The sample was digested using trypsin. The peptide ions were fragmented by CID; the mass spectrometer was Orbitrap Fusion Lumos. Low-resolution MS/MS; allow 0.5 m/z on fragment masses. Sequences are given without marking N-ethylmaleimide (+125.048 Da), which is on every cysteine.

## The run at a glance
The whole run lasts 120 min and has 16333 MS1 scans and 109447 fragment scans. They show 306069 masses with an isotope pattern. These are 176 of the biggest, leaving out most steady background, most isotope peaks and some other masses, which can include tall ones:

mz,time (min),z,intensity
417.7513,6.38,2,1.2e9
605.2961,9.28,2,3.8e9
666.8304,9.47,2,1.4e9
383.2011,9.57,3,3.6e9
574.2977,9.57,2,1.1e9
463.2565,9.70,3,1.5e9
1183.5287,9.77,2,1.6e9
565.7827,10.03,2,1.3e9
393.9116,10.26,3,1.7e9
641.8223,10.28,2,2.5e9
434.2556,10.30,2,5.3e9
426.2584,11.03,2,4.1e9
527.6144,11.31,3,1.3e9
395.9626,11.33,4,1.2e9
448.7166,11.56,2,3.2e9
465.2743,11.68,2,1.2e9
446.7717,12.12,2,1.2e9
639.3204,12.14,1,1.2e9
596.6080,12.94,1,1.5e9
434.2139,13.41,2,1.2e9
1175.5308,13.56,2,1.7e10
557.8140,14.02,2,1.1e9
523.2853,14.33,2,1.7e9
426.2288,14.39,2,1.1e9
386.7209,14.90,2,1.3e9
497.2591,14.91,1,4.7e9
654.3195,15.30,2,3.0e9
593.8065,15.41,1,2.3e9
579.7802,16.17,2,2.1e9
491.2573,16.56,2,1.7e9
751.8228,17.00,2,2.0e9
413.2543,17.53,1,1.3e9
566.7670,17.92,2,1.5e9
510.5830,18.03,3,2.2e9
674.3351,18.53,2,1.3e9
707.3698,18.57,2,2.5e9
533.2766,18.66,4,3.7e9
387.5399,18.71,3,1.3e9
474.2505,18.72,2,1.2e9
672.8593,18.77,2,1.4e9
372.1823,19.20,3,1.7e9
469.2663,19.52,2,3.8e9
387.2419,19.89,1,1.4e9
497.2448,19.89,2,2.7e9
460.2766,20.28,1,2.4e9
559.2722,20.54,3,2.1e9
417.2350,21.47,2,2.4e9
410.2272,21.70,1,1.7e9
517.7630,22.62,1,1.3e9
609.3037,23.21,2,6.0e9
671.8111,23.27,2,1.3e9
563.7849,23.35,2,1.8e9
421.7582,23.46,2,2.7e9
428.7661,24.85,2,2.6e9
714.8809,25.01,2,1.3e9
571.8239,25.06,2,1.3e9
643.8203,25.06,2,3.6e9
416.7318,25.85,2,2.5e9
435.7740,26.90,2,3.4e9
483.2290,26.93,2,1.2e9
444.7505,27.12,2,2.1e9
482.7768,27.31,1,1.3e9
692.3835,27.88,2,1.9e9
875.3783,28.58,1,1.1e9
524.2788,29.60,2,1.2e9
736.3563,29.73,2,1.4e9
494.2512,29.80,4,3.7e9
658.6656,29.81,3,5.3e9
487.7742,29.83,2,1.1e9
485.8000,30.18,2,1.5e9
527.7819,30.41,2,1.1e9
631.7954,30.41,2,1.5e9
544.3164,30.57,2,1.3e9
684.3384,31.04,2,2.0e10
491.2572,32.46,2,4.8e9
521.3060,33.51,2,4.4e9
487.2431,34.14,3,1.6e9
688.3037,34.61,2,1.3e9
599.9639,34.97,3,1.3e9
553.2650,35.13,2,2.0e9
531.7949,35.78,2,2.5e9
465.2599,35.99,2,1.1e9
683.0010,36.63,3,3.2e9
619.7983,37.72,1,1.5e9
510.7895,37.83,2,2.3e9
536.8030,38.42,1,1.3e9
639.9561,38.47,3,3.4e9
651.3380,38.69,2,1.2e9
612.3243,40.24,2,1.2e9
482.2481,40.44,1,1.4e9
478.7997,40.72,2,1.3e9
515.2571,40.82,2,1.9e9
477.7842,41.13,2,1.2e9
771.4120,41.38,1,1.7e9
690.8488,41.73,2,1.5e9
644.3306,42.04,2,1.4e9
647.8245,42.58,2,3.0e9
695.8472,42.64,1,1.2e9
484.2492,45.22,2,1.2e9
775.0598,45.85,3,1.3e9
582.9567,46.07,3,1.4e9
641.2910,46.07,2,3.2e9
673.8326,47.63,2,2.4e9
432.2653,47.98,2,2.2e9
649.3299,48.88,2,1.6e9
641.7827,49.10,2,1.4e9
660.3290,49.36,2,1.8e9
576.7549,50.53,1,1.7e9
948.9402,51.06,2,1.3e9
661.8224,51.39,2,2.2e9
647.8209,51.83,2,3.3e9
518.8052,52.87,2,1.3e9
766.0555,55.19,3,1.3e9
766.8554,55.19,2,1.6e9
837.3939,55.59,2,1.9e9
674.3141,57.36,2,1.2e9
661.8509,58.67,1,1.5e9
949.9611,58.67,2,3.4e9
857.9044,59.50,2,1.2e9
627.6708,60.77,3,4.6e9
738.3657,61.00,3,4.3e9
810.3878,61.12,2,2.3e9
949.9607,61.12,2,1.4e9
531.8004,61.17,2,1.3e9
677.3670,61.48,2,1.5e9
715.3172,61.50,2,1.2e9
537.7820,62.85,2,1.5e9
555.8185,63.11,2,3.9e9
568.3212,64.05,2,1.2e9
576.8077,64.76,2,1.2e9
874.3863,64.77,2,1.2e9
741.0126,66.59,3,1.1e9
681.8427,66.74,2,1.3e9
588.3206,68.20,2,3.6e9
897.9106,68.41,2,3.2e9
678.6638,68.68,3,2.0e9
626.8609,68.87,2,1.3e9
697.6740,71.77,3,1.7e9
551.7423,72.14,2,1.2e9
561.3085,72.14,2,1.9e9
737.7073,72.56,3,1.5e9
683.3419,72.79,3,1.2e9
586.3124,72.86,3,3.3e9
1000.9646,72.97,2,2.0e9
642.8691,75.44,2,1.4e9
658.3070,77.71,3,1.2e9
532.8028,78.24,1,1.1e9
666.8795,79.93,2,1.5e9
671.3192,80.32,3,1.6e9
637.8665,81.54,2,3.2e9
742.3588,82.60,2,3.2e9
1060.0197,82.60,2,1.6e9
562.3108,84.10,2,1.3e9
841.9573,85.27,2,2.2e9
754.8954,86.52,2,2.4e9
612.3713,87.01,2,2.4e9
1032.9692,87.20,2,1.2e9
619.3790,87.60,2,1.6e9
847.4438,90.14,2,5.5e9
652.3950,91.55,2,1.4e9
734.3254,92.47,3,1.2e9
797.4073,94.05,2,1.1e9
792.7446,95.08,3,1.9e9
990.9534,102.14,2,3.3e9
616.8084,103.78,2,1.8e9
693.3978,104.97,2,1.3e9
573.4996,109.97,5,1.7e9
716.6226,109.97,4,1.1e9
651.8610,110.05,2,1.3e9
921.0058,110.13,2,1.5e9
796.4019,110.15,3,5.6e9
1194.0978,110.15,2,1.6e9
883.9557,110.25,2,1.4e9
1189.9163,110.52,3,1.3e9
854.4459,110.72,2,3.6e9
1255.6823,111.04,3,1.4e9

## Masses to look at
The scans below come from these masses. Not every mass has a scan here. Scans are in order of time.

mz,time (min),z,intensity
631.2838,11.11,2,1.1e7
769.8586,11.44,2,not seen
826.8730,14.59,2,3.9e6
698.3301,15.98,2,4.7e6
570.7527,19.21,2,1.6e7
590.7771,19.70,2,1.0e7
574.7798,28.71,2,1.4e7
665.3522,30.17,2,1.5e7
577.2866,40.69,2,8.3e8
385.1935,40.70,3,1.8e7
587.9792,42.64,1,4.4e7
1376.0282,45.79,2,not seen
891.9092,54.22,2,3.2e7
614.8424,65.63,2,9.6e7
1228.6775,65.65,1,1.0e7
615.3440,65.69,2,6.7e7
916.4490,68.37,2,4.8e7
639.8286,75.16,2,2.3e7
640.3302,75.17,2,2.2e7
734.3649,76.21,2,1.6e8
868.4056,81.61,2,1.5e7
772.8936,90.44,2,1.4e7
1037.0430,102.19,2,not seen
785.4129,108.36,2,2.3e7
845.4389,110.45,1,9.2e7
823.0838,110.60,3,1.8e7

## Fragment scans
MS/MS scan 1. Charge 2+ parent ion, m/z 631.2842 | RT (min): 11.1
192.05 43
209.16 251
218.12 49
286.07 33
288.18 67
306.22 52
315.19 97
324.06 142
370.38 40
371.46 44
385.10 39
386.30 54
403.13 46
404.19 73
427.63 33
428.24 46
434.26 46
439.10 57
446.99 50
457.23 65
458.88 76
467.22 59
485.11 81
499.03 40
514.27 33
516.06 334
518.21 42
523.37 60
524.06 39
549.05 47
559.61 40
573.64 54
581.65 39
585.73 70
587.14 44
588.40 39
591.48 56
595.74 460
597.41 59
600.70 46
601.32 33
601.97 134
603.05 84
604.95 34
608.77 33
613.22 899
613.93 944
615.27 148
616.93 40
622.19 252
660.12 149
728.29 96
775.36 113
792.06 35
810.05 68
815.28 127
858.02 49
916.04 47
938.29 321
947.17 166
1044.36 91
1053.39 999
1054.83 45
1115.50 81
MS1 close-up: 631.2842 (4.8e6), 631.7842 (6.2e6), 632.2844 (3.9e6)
Ion assignments:
218.12 y2 +AK
404.19 y3 +W
660.12 y6 +ANA
775.36 y7 +D
938.29 y8 +Y
1053.39 y9 +D
595.74 y10(2+) +H
209.16 b2 +AH
324.06 b3 +D
601.97 b5 +YD
1044.36 b9
1115.50 b10 +A
457.23 y4-18
622.19 p-18(2+)
What it could be:
1) AHDYDANAWAK, 0.99

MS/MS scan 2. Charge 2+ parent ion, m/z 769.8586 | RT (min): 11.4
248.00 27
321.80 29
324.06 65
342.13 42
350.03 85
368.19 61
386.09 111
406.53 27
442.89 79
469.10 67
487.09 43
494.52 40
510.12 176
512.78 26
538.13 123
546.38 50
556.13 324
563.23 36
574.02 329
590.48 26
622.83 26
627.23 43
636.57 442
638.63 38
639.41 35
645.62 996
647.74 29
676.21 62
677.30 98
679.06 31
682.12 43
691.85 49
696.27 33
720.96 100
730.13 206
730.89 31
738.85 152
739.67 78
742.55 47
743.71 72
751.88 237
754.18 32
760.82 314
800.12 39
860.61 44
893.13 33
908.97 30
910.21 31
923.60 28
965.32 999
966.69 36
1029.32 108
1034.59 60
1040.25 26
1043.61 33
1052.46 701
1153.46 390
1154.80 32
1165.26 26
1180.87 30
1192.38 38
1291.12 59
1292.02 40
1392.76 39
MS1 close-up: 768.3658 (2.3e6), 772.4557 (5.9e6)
Ion assignments:
248.00 y2 +TK
510.12 y4 +YV
682.12 y6 +GD
965.32 y9 +PEG
1052.46 y10 +S
1153.46 y11 +T
645.62 y12(2+) +H
696.27 y13(2+) +T
386.09 b3 +FTH
487.09 b4 +T
574.02 b5 +S
800.12 b7 +PE
1029.32 b10 +GGD
1192.38 b11 +Y
368.19 b3-18
469.10 b4-18
556.13 b5-18
760.82 p-18(2+)
What it could be:
1) FTHTSPEGGDYVTK, 0.99

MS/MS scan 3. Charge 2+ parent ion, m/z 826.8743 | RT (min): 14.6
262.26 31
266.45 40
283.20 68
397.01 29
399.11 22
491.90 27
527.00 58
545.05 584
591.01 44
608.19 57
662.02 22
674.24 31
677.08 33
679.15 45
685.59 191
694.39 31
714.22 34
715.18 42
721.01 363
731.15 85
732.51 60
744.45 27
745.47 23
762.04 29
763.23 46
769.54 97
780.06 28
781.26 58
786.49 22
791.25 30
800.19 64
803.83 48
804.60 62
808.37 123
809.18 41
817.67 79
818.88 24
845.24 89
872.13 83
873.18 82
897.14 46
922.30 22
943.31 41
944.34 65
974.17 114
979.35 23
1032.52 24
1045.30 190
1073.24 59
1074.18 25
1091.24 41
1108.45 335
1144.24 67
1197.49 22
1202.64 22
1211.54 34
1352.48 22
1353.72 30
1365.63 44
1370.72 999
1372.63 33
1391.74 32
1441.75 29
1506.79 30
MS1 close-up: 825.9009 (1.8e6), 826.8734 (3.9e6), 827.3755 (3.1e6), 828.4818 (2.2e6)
Ion assignments:
545.05 y5
674.24 y6 +E
731.15 y7 +G
845.24 y8 +N
974.17 y9 +E
1045.30 y10 +A
1370.72 y13 +PEV
685.59 y13(2+)
721.01 y14(2+) +A
769.54 y15(2+) +P
283.20 b3 +NPA
608.19 b6 +PEV
679.15 b7 +A
808.37 b8 +E
922.30 b9 +N
979.35 b10 +G
1108.45 b11 +E
714.22 y7-17
1352.48 y13-18
791.25 b8-17
1091.24 b11-17
809.18 b8 M+1
What it could be:
1) NPAPEVAENGEPGEDK, 0.99

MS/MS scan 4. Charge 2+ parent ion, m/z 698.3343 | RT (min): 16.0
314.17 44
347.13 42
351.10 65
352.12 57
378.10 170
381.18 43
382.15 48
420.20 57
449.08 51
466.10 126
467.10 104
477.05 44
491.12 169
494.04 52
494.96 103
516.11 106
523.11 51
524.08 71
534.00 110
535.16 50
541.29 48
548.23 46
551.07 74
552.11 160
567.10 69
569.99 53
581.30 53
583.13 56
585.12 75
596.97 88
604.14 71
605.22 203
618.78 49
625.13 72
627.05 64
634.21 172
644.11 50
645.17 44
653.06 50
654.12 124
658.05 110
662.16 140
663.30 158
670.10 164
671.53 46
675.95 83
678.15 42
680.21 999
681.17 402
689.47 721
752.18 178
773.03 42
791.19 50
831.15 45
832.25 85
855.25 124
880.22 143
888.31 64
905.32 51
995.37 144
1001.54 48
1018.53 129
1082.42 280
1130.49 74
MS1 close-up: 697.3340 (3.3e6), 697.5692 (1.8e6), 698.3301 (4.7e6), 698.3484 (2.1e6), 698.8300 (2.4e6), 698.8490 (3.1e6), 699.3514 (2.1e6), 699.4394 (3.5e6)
Ion assignments:
378.10 y4
491.12 y5 +L
605.22 y6 +N
752.18 y7 +F
880.22 y8 +Q
995.37 y9 +D
1082.42 y10 +S
634.21 y12(2+) +GQ
314.17 b4
516.11 b6 +SD
644.11 b7 +Q
791.19 b8 +F
905.32 b9 +N
627.05 b7-17
888.31 b9-17
689.47 p-18(2+)
What it could be:
1) AGGQSDQFNLGSSK, 0.90

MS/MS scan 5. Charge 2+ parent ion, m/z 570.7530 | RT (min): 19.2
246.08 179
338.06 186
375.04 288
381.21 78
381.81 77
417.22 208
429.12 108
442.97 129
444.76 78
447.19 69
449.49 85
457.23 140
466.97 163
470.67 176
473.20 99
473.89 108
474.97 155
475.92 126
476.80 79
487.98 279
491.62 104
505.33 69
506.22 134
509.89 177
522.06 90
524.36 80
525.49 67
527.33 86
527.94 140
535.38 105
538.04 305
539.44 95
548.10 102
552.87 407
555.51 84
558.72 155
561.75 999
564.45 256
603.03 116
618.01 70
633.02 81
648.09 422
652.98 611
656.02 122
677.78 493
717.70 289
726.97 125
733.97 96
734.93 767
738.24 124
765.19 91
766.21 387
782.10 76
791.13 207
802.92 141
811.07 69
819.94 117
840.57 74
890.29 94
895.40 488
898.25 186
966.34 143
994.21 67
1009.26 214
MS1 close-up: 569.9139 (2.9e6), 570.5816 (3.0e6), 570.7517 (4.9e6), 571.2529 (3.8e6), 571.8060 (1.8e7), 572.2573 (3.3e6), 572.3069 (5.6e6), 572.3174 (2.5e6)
Ion assignments:
338.06 y2 +YR
466.97 y3 +E
538.04 y4 +A
652.98 y5 +D
766.21 y6 +L
895.40 y7 +E
1009.26 y8 +N
505.33 y8(2+)
246.08 b2 +MN
375.04 b3 +E
487.98 b4 +L
603.03 b5 +D
966.34 b8 +AEY
561.75 p-18(2+)
What it could be:
1) MNELDAEYR, 0.99

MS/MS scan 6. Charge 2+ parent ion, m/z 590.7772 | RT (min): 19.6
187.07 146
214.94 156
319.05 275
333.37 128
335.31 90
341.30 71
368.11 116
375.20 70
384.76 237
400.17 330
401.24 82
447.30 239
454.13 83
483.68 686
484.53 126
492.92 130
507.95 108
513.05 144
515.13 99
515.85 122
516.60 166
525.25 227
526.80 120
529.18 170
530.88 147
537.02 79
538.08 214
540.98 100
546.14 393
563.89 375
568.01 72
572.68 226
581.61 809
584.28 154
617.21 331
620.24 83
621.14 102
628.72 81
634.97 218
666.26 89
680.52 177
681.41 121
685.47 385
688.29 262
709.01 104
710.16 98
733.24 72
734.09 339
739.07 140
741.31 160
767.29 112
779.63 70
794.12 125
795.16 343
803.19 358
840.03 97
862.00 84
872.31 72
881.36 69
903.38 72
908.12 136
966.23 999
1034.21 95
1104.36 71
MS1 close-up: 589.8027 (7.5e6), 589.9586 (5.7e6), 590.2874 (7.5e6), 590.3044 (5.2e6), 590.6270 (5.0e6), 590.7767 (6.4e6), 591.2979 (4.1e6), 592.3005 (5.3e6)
Ion assignments:
319.05 y3 +GDK
447.30 y4 +Q
546.14 y5 +V
617.21 y6 +A
688.29 y7 +A
803.19 y8 +D
966.23 y9 +Y
483.68 y9(2+)
214.94 b2 +DV
492.92 b4 +YD
563.89 b5 +A
634.97 b6 +A
734.09 b7 +V
1034.21 b10 +QGD
529.18 y5-17
187.07 a2
581.61 p-18(2+)
What it could be:
1) DVYDAAVQGDK, 0.99

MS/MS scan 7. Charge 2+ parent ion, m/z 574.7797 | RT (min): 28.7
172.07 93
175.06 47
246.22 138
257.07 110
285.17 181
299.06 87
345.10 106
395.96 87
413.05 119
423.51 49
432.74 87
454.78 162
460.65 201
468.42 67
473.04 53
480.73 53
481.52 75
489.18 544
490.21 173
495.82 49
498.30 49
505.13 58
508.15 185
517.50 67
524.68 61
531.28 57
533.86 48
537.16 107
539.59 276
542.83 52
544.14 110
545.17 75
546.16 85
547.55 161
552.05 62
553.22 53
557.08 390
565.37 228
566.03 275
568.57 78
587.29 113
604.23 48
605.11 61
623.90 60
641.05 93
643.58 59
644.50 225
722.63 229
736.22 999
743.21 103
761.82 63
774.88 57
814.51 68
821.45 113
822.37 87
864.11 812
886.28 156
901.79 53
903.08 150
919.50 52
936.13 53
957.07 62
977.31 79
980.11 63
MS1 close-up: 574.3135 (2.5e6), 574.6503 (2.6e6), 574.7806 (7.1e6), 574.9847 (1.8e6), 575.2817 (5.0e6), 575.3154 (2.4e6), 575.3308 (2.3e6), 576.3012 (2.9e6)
Ion assignments:
175.06 y1 +R
246.22 y2 +A
345.10 y3 +V
508.15 y4 +Y
736.22 y5 +C
864.11 y6 +Q
432.74 y6(2+)
977.31 y7 +I
489.18 y7(2+)
546.16 y8(2+) +N
172.07 b2 +GN
285.17 b3 +I
413.05 b4 +Q
641.05 b5 +C
903.08 b7 +YV
395.96 b4-17
886.28 b7-17
257.07 a3
What it could be:
1) GNIQCYVAR, 0.99

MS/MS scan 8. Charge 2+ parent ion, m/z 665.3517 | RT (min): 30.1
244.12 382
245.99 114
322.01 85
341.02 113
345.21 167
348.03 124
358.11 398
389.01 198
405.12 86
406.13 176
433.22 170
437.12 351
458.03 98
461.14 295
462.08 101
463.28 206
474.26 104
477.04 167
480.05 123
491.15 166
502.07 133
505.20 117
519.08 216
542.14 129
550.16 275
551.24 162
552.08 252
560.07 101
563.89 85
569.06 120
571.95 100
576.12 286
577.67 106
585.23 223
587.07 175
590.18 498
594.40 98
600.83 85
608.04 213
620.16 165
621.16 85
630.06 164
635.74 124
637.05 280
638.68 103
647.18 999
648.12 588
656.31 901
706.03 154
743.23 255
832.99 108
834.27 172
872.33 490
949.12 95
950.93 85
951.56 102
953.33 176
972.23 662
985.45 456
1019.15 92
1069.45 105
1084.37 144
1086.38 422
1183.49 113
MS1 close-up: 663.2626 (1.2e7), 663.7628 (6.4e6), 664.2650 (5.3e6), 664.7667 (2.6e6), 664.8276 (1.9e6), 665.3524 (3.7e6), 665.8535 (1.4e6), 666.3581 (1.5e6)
Ion assignments:
244.12 y2 +PK
358.11 y3 +N
585.23 y5 +NL
743.23 y7 +SA
872.33 y8 +E
437.12 y8(2+)
985.45 y9 +L
1084.37 y10 +V
245.99 b3 +SSA
345.21 b4 +V
458.03 b5 +L
587.07 b6 +E
1086.38 b11
1183.49 b12 +P
1069.45 b11-17
What it could be:
1) SSAVLESANLNPK, 0.99

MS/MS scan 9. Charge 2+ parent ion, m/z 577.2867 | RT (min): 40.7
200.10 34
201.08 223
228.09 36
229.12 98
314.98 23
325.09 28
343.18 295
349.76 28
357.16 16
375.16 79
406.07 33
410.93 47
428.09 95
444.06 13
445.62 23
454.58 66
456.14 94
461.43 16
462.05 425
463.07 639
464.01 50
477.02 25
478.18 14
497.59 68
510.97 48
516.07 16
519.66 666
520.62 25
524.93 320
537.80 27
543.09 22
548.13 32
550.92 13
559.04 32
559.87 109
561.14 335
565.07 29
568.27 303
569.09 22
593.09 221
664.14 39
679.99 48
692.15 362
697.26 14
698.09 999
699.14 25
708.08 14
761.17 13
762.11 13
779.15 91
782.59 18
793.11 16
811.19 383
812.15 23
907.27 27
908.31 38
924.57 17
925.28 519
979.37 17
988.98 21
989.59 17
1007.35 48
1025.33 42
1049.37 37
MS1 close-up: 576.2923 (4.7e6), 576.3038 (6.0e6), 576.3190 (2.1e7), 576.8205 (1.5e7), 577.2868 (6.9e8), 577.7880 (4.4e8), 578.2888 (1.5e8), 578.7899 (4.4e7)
Ion assignments:
375.16 y2 +CK
462.05 y3 +S
561.14 y4 +V
698.09 y5 +H
349.76 y5(2+)
811.19 y6 +I
406.07 y6(2+)
925.28 y7 +N
463.07 y7(2+)
519.66 y8(2+) +L
229.12 b2 +DL
343.18 b3 +N
456.14 b4 +I
593.09 b5 +H
692.15 b6 +V
779.15 b7 +S
1007.35 b8 +C
543.09 y4-18
907.27 y7-18
908.31 y7-17
325.09 b3-18
201.08 a2
314.98 a3
428.09 a4
568.27 p-18(2+)
699.14 y5 M+1
812.15 y6 M+1
What it could be:
1) DLNIHVSCK, 0.99

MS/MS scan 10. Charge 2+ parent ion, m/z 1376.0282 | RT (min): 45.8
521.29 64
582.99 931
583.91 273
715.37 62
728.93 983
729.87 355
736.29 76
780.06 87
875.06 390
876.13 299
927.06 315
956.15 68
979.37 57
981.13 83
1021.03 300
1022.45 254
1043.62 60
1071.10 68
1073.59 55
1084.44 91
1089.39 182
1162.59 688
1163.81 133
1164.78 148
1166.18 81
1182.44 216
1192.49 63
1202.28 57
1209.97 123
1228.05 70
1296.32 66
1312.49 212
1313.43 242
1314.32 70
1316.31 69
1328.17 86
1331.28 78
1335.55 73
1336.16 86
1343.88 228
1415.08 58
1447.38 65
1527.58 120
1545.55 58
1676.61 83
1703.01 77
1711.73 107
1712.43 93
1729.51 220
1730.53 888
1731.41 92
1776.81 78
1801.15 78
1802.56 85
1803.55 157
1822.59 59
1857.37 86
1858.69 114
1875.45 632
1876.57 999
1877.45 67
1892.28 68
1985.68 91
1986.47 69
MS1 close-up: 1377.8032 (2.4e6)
Ion assignments: -
What it could be: no peptide assigned

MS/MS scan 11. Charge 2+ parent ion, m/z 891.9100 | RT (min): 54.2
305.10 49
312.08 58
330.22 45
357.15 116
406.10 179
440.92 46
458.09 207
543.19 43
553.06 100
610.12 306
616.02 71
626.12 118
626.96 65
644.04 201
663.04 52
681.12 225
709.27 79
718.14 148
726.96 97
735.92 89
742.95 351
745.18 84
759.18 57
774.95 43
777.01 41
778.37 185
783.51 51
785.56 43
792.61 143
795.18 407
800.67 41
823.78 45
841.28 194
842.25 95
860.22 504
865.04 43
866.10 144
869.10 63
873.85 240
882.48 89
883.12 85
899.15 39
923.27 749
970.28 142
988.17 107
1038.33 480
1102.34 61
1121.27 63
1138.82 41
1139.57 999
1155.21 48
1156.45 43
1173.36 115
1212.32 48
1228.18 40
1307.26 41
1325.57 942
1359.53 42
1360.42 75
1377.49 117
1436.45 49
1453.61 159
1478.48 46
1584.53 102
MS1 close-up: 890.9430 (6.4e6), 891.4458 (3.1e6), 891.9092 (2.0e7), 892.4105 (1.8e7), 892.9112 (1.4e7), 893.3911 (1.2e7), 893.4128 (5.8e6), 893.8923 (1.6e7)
Ion assignments:
305.10 y3 +TGK
406.10 y4 +T
553.06 y5 +F
610.12 y6 +G
681.12 y7 +A
795.18 y8 +N
866.10 y9 +A
923.27 y10 +G
1038.33 y11 +D
1139.57 y12 +T
1325.57 y13 +W
1453.61 y14 +Q
1584.53 y15 +M
792.61 y15(2+)
841.28 y16(2+) +P
330.22 b3 +TPM
458.09 b4 +Q
644.04 b5 +W
745.18 b6 +T
860.22 b7 +D
988.17 b9 +GA
1102.34 b10 +N
1173.36 b11 +A
1377.49 b13 +GF
1478.48 b14 +T
778.37 y8-17
1121.27 y12-18
1436.45 y14-17
312.08 b3-18
440.92 b4-17
626.12 b5-18
899.15 b8-18
970.28 b9-18
1155.21 b11-18
1212.32 b12-18
1359.53 b13-18
1360.42 b13-17
616.02 a5
726.96 b6-18 or y14(2+)
626.96 b5-18 M+1
What it could be:
1) TPMQWTDGANAGFTTGK, 0.99

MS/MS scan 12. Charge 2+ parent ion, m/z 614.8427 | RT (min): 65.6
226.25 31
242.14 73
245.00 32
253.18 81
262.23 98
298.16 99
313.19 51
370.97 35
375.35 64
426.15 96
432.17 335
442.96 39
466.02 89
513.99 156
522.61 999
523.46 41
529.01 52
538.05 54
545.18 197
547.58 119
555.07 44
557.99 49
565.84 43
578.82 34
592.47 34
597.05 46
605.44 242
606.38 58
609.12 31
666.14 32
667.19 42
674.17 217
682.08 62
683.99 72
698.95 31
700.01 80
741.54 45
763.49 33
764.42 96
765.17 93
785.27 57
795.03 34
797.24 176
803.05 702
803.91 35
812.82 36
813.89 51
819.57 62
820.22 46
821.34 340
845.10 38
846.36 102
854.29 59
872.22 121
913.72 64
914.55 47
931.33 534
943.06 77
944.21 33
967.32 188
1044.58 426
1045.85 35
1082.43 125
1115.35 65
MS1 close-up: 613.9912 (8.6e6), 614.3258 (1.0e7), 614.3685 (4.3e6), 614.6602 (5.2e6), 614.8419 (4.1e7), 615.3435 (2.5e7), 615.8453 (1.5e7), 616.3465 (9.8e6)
Ion assignments:
262.23 y2 +DK
432.17 y4 +GL
545.18 y5 +L
674.17 y6 +E
803.05 y7 +E
931.33 y8 +Q
466.02 y8(2+)
1044.58 y9 +L
522.61 y9(2+)
1115.35 y10 +A
298.16 b3 +LAL
426.15 b4 +Q
555.07 b5 +E
797.24 b7 +EL
854.29 b8 +G
967.32 b9 +L
1082.43 b10 +D
245.00 y2-17
785.27 y7-18
666.14 b6-18
667.19 b6-17
803.91 y7 M+1
What it could be:
1) LALQEELGLDK, 0.99

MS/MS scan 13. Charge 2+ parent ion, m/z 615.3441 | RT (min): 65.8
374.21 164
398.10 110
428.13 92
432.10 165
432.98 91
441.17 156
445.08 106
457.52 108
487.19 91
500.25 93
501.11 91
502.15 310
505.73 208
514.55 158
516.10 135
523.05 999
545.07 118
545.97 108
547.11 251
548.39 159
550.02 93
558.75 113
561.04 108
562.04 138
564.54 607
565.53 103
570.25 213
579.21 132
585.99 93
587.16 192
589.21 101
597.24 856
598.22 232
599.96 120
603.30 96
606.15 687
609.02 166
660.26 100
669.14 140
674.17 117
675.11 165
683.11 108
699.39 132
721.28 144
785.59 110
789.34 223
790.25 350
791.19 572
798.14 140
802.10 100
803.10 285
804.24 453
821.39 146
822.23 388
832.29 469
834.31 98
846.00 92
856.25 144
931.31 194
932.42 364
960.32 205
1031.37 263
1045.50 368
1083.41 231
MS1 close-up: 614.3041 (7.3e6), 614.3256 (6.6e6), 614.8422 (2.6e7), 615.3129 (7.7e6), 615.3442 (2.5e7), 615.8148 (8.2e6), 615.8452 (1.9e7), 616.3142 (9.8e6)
Ion assignments:
432.10 y4
674.17 y6 +EL
931.31 y8 +QE
523.05 y9(2+) +L
606.15 p-18(2+)
What it could be:
1) LALQEELGLDK at M+1, 0.70
2) LALQ[Deamidated]EELGLDK, 0.25
Either deamidation, or the instrument picked a heavier isotope.

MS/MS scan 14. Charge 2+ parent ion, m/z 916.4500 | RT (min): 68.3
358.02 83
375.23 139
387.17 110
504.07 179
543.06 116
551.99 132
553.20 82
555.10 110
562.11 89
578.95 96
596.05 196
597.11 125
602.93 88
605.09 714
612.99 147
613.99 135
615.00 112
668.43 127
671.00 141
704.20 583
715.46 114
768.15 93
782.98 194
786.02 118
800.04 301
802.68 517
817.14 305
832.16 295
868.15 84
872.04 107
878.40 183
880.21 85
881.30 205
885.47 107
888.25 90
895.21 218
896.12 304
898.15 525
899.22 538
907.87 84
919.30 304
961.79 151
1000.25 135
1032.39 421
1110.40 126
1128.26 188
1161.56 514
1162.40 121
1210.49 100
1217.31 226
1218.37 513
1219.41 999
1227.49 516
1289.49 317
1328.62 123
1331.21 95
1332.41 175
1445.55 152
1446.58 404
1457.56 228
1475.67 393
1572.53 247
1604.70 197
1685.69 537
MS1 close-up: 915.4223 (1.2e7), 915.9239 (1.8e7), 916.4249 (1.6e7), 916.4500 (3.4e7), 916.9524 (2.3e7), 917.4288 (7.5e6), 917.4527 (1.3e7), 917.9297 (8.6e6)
Ion assignments:
375.23 y3 +DIK
504.07 y4 +E
605.09 y5 +T
704.20 y6 +V
832.16 y7 +Q
919.30 y8 +S
1032.39 y9 +I
1161.56 y10 +E
1289.49 y11 +Q
1475.67 y13 +GE
1604.70 y14 +E
802.68 y14(2+)
543.06 b5
671.00 b6 +Q
800.04 b7 +E
1000.25 b9 +IS
1128.26 b10 +Q
1227.49 b11 +V
1328.62 b12 +T
1457.56 b13 +E
1572.53 b14 +D
1685.69 b15 +I
358.02 y3-17
782.98 b7-17
895.21 b8-18
1110.40 b10-18
1210.49 b11-17
1162.40 y10 M+1
What it could be:
1) NIEGEQEISQVTEDIK, 0.99

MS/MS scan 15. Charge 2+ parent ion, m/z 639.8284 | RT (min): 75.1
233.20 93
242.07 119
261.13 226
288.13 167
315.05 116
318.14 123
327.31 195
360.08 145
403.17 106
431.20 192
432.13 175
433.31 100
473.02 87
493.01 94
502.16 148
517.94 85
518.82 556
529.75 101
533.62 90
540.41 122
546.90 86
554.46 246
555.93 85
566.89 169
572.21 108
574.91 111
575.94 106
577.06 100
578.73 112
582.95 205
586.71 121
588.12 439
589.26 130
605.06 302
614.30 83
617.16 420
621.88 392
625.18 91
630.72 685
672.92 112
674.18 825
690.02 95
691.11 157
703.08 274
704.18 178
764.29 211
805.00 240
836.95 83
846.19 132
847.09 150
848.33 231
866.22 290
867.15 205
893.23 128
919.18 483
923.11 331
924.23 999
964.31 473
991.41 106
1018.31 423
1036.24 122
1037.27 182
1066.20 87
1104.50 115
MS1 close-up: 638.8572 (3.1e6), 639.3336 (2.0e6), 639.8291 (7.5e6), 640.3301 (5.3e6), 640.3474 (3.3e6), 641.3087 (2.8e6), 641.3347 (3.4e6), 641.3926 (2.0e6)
Ion assignments:
288.13 y2 +IR
502.16 y4 +VD
617.16 y5 +D
674.18 y6 +G
919.18 y8 +NM
1018.31 y9 +V
261.13 b2 +IF
360.08 b3 +V
605.06 b5 +NM
991.41 b9
1104.50 b10 +I
588.12 b5-17
403.17 y3 or y7(2+)
630.72 p-18(2+)
589.26 b5-17 M+1
What it could be:
1) IFVNMGDVDIR, 0.99

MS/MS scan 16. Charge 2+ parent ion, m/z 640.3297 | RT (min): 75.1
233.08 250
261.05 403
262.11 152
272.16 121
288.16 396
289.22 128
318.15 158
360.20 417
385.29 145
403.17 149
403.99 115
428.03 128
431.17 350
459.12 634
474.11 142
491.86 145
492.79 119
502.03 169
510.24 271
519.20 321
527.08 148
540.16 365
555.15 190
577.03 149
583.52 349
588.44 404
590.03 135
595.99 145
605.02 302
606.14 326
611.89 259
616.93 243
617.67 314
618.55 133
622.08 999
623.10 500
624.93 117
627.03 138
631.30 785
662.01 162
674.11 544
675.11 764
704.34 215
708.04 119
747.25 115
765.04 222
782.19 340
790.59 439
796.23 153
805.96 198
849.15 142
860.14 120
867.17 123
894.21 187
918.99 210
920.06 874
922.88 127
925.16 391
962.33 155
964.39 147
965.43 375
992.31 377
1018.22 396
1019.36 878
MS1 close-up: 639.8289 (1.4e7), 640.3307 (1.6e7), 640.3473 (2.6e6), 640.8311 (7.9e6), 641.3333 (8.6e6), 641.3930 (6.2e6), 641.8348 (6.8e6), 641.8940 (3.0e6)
Ion assignments:
288.16 y2 +IR
403.17 y3 +D
502.03 y4 +V
674.11 y6 +GD
1018.22 y9 +VNM
583.52 y10(2+) +F
261.05 b2 +IF
360.20 b3 +V
474.11 b4 +N
605.02 b5 +M
233.08 a2
What it could be:
1) IFVNMGDVDIR at M+1, 0.95

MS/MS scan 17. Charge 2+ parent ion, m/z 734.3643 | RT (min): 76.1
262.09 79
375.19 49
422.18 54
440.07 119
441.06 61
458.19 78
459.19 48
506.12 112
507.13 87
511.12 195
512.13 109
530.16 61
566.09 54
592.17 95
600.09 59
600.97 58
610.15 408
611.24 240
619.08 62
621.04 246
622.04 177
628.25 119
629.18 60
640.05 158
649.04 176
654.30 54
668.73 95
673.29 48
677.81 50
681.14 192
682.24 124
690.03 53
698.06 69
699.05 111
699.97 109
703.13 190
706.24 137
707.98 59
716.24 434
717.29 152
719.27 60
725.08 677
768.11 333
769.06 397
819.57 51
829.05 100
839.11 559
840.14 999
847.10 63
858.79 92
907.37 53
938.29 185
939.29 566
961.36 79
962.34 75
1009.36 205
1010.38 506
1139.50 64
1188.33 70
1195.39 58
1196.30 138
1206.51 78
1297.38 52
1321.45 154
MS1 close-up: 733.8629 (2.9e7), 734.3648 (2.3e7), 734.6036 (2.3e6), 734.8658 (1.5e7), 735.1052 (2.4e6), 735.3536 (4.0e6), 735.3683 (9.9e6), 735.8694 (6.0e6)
Ion assignments: -
What it could be: no reliable match

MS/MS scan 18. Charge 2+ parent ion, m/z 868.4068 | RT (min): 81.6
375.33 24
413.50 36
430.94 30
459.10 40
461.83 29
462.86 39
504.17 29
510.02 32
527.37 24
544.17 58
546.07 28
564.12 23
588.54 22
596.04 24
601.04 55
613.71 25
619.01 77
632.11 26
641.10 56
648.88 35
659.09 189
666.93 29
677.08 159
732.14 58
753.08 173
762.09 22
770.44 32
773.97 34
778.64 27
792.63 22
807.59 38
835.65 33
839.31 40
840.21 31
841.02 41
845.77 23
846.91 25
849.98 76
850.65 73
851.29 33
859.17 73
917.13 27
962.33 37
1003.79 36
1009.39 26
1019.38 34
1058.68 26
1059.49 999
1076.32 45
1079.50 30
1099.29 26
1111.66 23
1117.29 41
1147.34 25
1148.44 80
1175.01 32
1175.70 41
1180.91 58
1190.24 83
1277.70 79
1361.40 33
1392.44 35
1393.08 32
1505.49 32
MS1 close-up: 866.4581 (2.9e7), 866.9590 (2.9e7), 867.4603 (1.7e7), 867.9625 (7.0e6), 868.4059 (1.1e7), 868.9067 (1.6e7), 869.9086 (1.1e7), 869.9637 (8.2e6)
Ion assignments:
504.17 y4
619.01 y5 +D
732.14 y6 +L
962.33 y8 +TE
1059.49 y9 +P
1190.24 y10 +M
1392.44 y12 +DS
1505.49 y13 +L
753.08 y13(2+)
459.10 b4
546.07 b5 +S
677.08 b6 +M
1117.29 b10
1361.40 b12 +DE
601.04 y5-18
659.09 b6-18
1099.29 b10-18
What it could be:
1) TELDSMPTELDELSR, 0.99

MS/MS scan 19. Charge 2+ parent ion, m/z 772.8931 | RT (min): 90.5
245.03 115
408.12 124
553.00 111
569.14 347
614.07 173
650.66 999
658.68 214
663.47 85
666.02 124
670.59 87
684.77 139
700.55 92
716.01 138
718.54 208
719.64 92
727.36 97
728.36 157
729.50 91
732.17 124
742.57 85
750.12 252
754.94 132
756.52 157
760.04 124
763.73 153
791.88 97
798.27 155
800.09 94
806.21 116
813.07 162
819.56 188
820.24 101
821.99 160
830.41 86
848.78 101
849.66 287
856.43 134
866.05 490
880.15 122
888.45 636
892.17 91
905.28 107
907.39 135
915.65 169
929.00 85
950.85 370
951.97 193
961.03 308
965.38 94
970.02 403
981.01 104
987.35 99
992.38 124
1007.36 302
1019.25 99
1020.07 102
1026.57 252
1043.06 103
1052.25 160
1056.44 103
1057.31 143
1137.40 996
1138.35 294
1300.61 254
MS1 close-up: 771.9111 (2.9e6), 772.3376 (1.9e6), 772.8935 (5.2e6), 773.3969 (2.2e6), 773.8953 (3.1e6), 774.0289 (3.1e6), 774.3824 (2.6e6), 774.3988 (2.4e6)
Ion assignments:
553.00 y4
666.02 y5 +L
1137.40 y9
569.14 y9(2+)
1300.61 y10 +Y
650.66 y10(2+)
245.03 b2 +IM
408.12 b3 +Y
732.17 b6 +PQV
992.38 b8 +FL
763.73 p-18(2+)
1138.35 y9 M+1
What it could be:
1) IMYPQVFLDYQK, 0.98

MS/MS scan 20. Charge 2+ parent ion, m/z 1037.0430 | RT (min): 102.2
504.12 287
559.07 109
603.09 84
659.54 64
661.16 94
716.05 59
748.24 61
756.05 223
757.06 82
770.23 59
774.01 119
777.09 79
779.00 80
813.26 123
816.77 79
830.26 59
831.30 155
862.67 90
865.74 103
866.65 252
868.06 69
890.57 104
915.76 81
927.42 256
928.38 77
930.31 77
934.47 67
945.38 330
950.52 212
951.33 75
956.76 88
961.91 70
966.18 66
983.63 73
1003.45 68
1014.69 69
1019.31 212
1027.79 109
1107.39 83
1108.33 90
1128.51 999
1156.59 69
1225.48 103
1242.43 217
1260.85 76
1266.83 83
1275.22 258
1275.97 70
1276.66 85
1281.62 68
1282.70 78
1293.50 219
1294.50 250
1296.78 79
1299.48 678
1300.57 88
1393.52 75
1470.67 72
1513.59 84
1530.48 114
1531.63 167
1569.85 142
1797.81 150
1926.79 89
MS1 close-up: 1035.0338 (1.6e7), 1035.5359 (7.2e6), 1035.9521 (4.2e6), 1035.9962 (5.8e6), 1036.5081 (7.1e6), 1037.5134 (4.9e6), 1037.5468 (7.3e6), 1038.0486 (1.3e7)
Ion assignments:
504.12 y4
603.09 y5 +V
830.26 y7 +NL
1128.51 y10 +PNS
1242.43 y11 +N
1299.48 y12 +G
1513.59 y14 +TL
661.16 b6
831.30 b8 +LG
945.38 b9 +N
1156.59 b11 +PN
1470.67 b14 +SNL
1797.81 b17 +VDL
1926.79 b18 +E
1281.62 y12-18
748.24 y14-18(2+)
927.42 b9-18
813.26 y7-17 or b8-18
1225.48 b12-18 or y11-17
1027.79 p-18(2+)
1300.57 y12 M+1
What it could be:
1) AIFVETLGNPNSNLVDLEK, 0.99

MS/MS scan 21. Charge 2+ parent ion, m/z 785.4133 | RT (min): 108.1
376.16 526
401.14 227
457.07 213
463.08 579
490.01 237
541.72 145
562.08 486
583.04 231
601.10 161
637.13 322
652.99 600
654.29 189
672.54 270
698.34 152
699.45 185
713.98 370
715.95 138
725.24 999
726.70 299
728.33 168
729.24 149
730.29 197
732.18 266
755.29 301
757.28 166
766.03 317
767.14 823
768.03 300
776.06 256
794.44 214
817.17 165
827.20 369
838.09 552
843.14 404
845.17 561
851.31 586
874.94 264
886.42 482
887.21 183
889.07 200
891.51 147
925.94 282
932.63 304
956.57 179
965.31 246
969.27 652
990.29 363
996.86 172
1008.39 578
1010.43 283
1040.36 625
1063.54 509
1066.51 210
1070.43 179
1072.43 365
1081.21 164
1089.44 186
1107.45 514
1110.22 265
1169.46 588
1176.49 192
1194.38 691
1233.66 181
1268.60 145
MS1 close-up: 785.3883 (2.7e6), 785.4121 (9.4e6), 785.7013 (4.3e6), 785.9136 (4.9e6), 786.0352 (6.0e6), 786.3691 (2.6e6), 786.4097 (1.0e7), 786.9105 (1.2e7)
Ion assignments:
376.16 y4
463.08 y5 +S
562.08 y6 +V
725.24 y7 +Y
838.09 y8 +L
969.27 y9 +M
1040.36 y10 +A
1169.46 y11 +E
1268.60 y12 +V
401.14 b4
601.10 b6 +EA
732.18 b7 +M
845.17 b8 +L
1008.39 b9 +Y
1107.45 b10 +V
1194.38 b11 +S
583.04 b6-18
990.29 b9-18
1089.44 b10-18
1176.49 b11-18
776.06 p-18(2+)
What it could be:
1) TSLVEAMLYVSGATK, 0.99

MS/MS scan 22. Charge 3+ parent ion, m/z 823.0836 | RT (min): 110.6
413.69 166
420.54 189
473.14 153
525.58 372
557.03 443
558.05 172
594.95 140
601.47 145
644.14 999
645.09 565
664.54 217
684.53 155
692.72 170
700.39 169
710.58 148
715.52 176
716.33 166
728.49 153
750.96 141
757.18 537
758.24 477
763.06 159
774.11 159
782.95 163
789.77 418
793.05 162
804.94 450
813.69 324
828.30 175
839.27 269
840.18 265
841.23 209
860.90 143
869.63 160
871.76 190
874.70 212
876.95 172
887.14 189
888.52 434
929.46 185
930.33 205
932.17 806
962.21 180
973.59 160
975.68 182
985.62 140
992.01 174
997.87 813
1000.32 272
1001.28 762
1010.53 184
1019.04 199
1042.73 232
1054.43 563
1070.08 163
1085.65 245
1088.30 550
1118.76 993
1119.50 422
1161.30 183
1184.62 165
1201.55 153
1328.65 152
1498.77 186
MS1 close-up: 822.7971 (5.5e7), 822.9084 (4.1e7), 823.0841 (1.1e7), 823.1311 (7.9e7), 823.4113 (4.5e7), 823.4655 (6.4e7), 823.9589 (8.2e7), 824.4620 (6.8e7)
Ion assignments: -
What it could be: no reliable match

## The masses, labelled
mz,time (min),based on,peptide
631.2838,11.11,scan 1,AHDYDANAWAK
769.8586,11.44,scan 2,FTHTSPEGGDYVTK
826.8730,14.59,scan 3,NPAPEVAENGEPGEDK
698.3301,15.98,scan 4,AGGQSDQFNLGSSK
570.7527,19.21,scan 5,MNELDAEYR
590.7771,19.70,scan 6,DVYDAAVQGDK
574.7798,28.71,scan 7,GNIQCYVAR
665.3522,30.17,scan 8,SSAVLESANLNPK
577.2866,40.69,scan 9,DLNIHVSCK
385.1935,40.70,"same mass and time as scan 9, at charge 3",DLNIHVSCK
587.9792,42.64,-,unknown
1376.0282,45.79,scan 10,unknown
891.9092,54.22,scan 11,TPMQWTDGANAGFTTGK
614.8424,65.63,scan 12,LALQEELGLDK
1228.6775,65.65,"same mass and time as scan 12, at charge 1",LALQEELGLDK
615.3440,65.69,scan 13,LALQEELGLDK at M+1 (uncertain)
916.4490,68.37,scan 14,NIEGEQEISQVTEDIK
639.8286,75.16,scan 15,IFVNMGDVDIR
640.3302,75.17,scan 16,IFVNMGDVDIR at M+1
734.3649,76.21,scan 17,unknown
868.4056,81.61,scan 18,TELDSMPTELDELSR
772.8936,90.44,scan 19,IMYPQVFLDYQK
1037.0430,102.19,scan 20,AIFVETLGNPNSNLVDLEK
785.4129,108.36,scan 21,TSLVEAMLYVSGATK
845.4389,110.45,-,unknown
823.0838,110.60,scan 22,unknown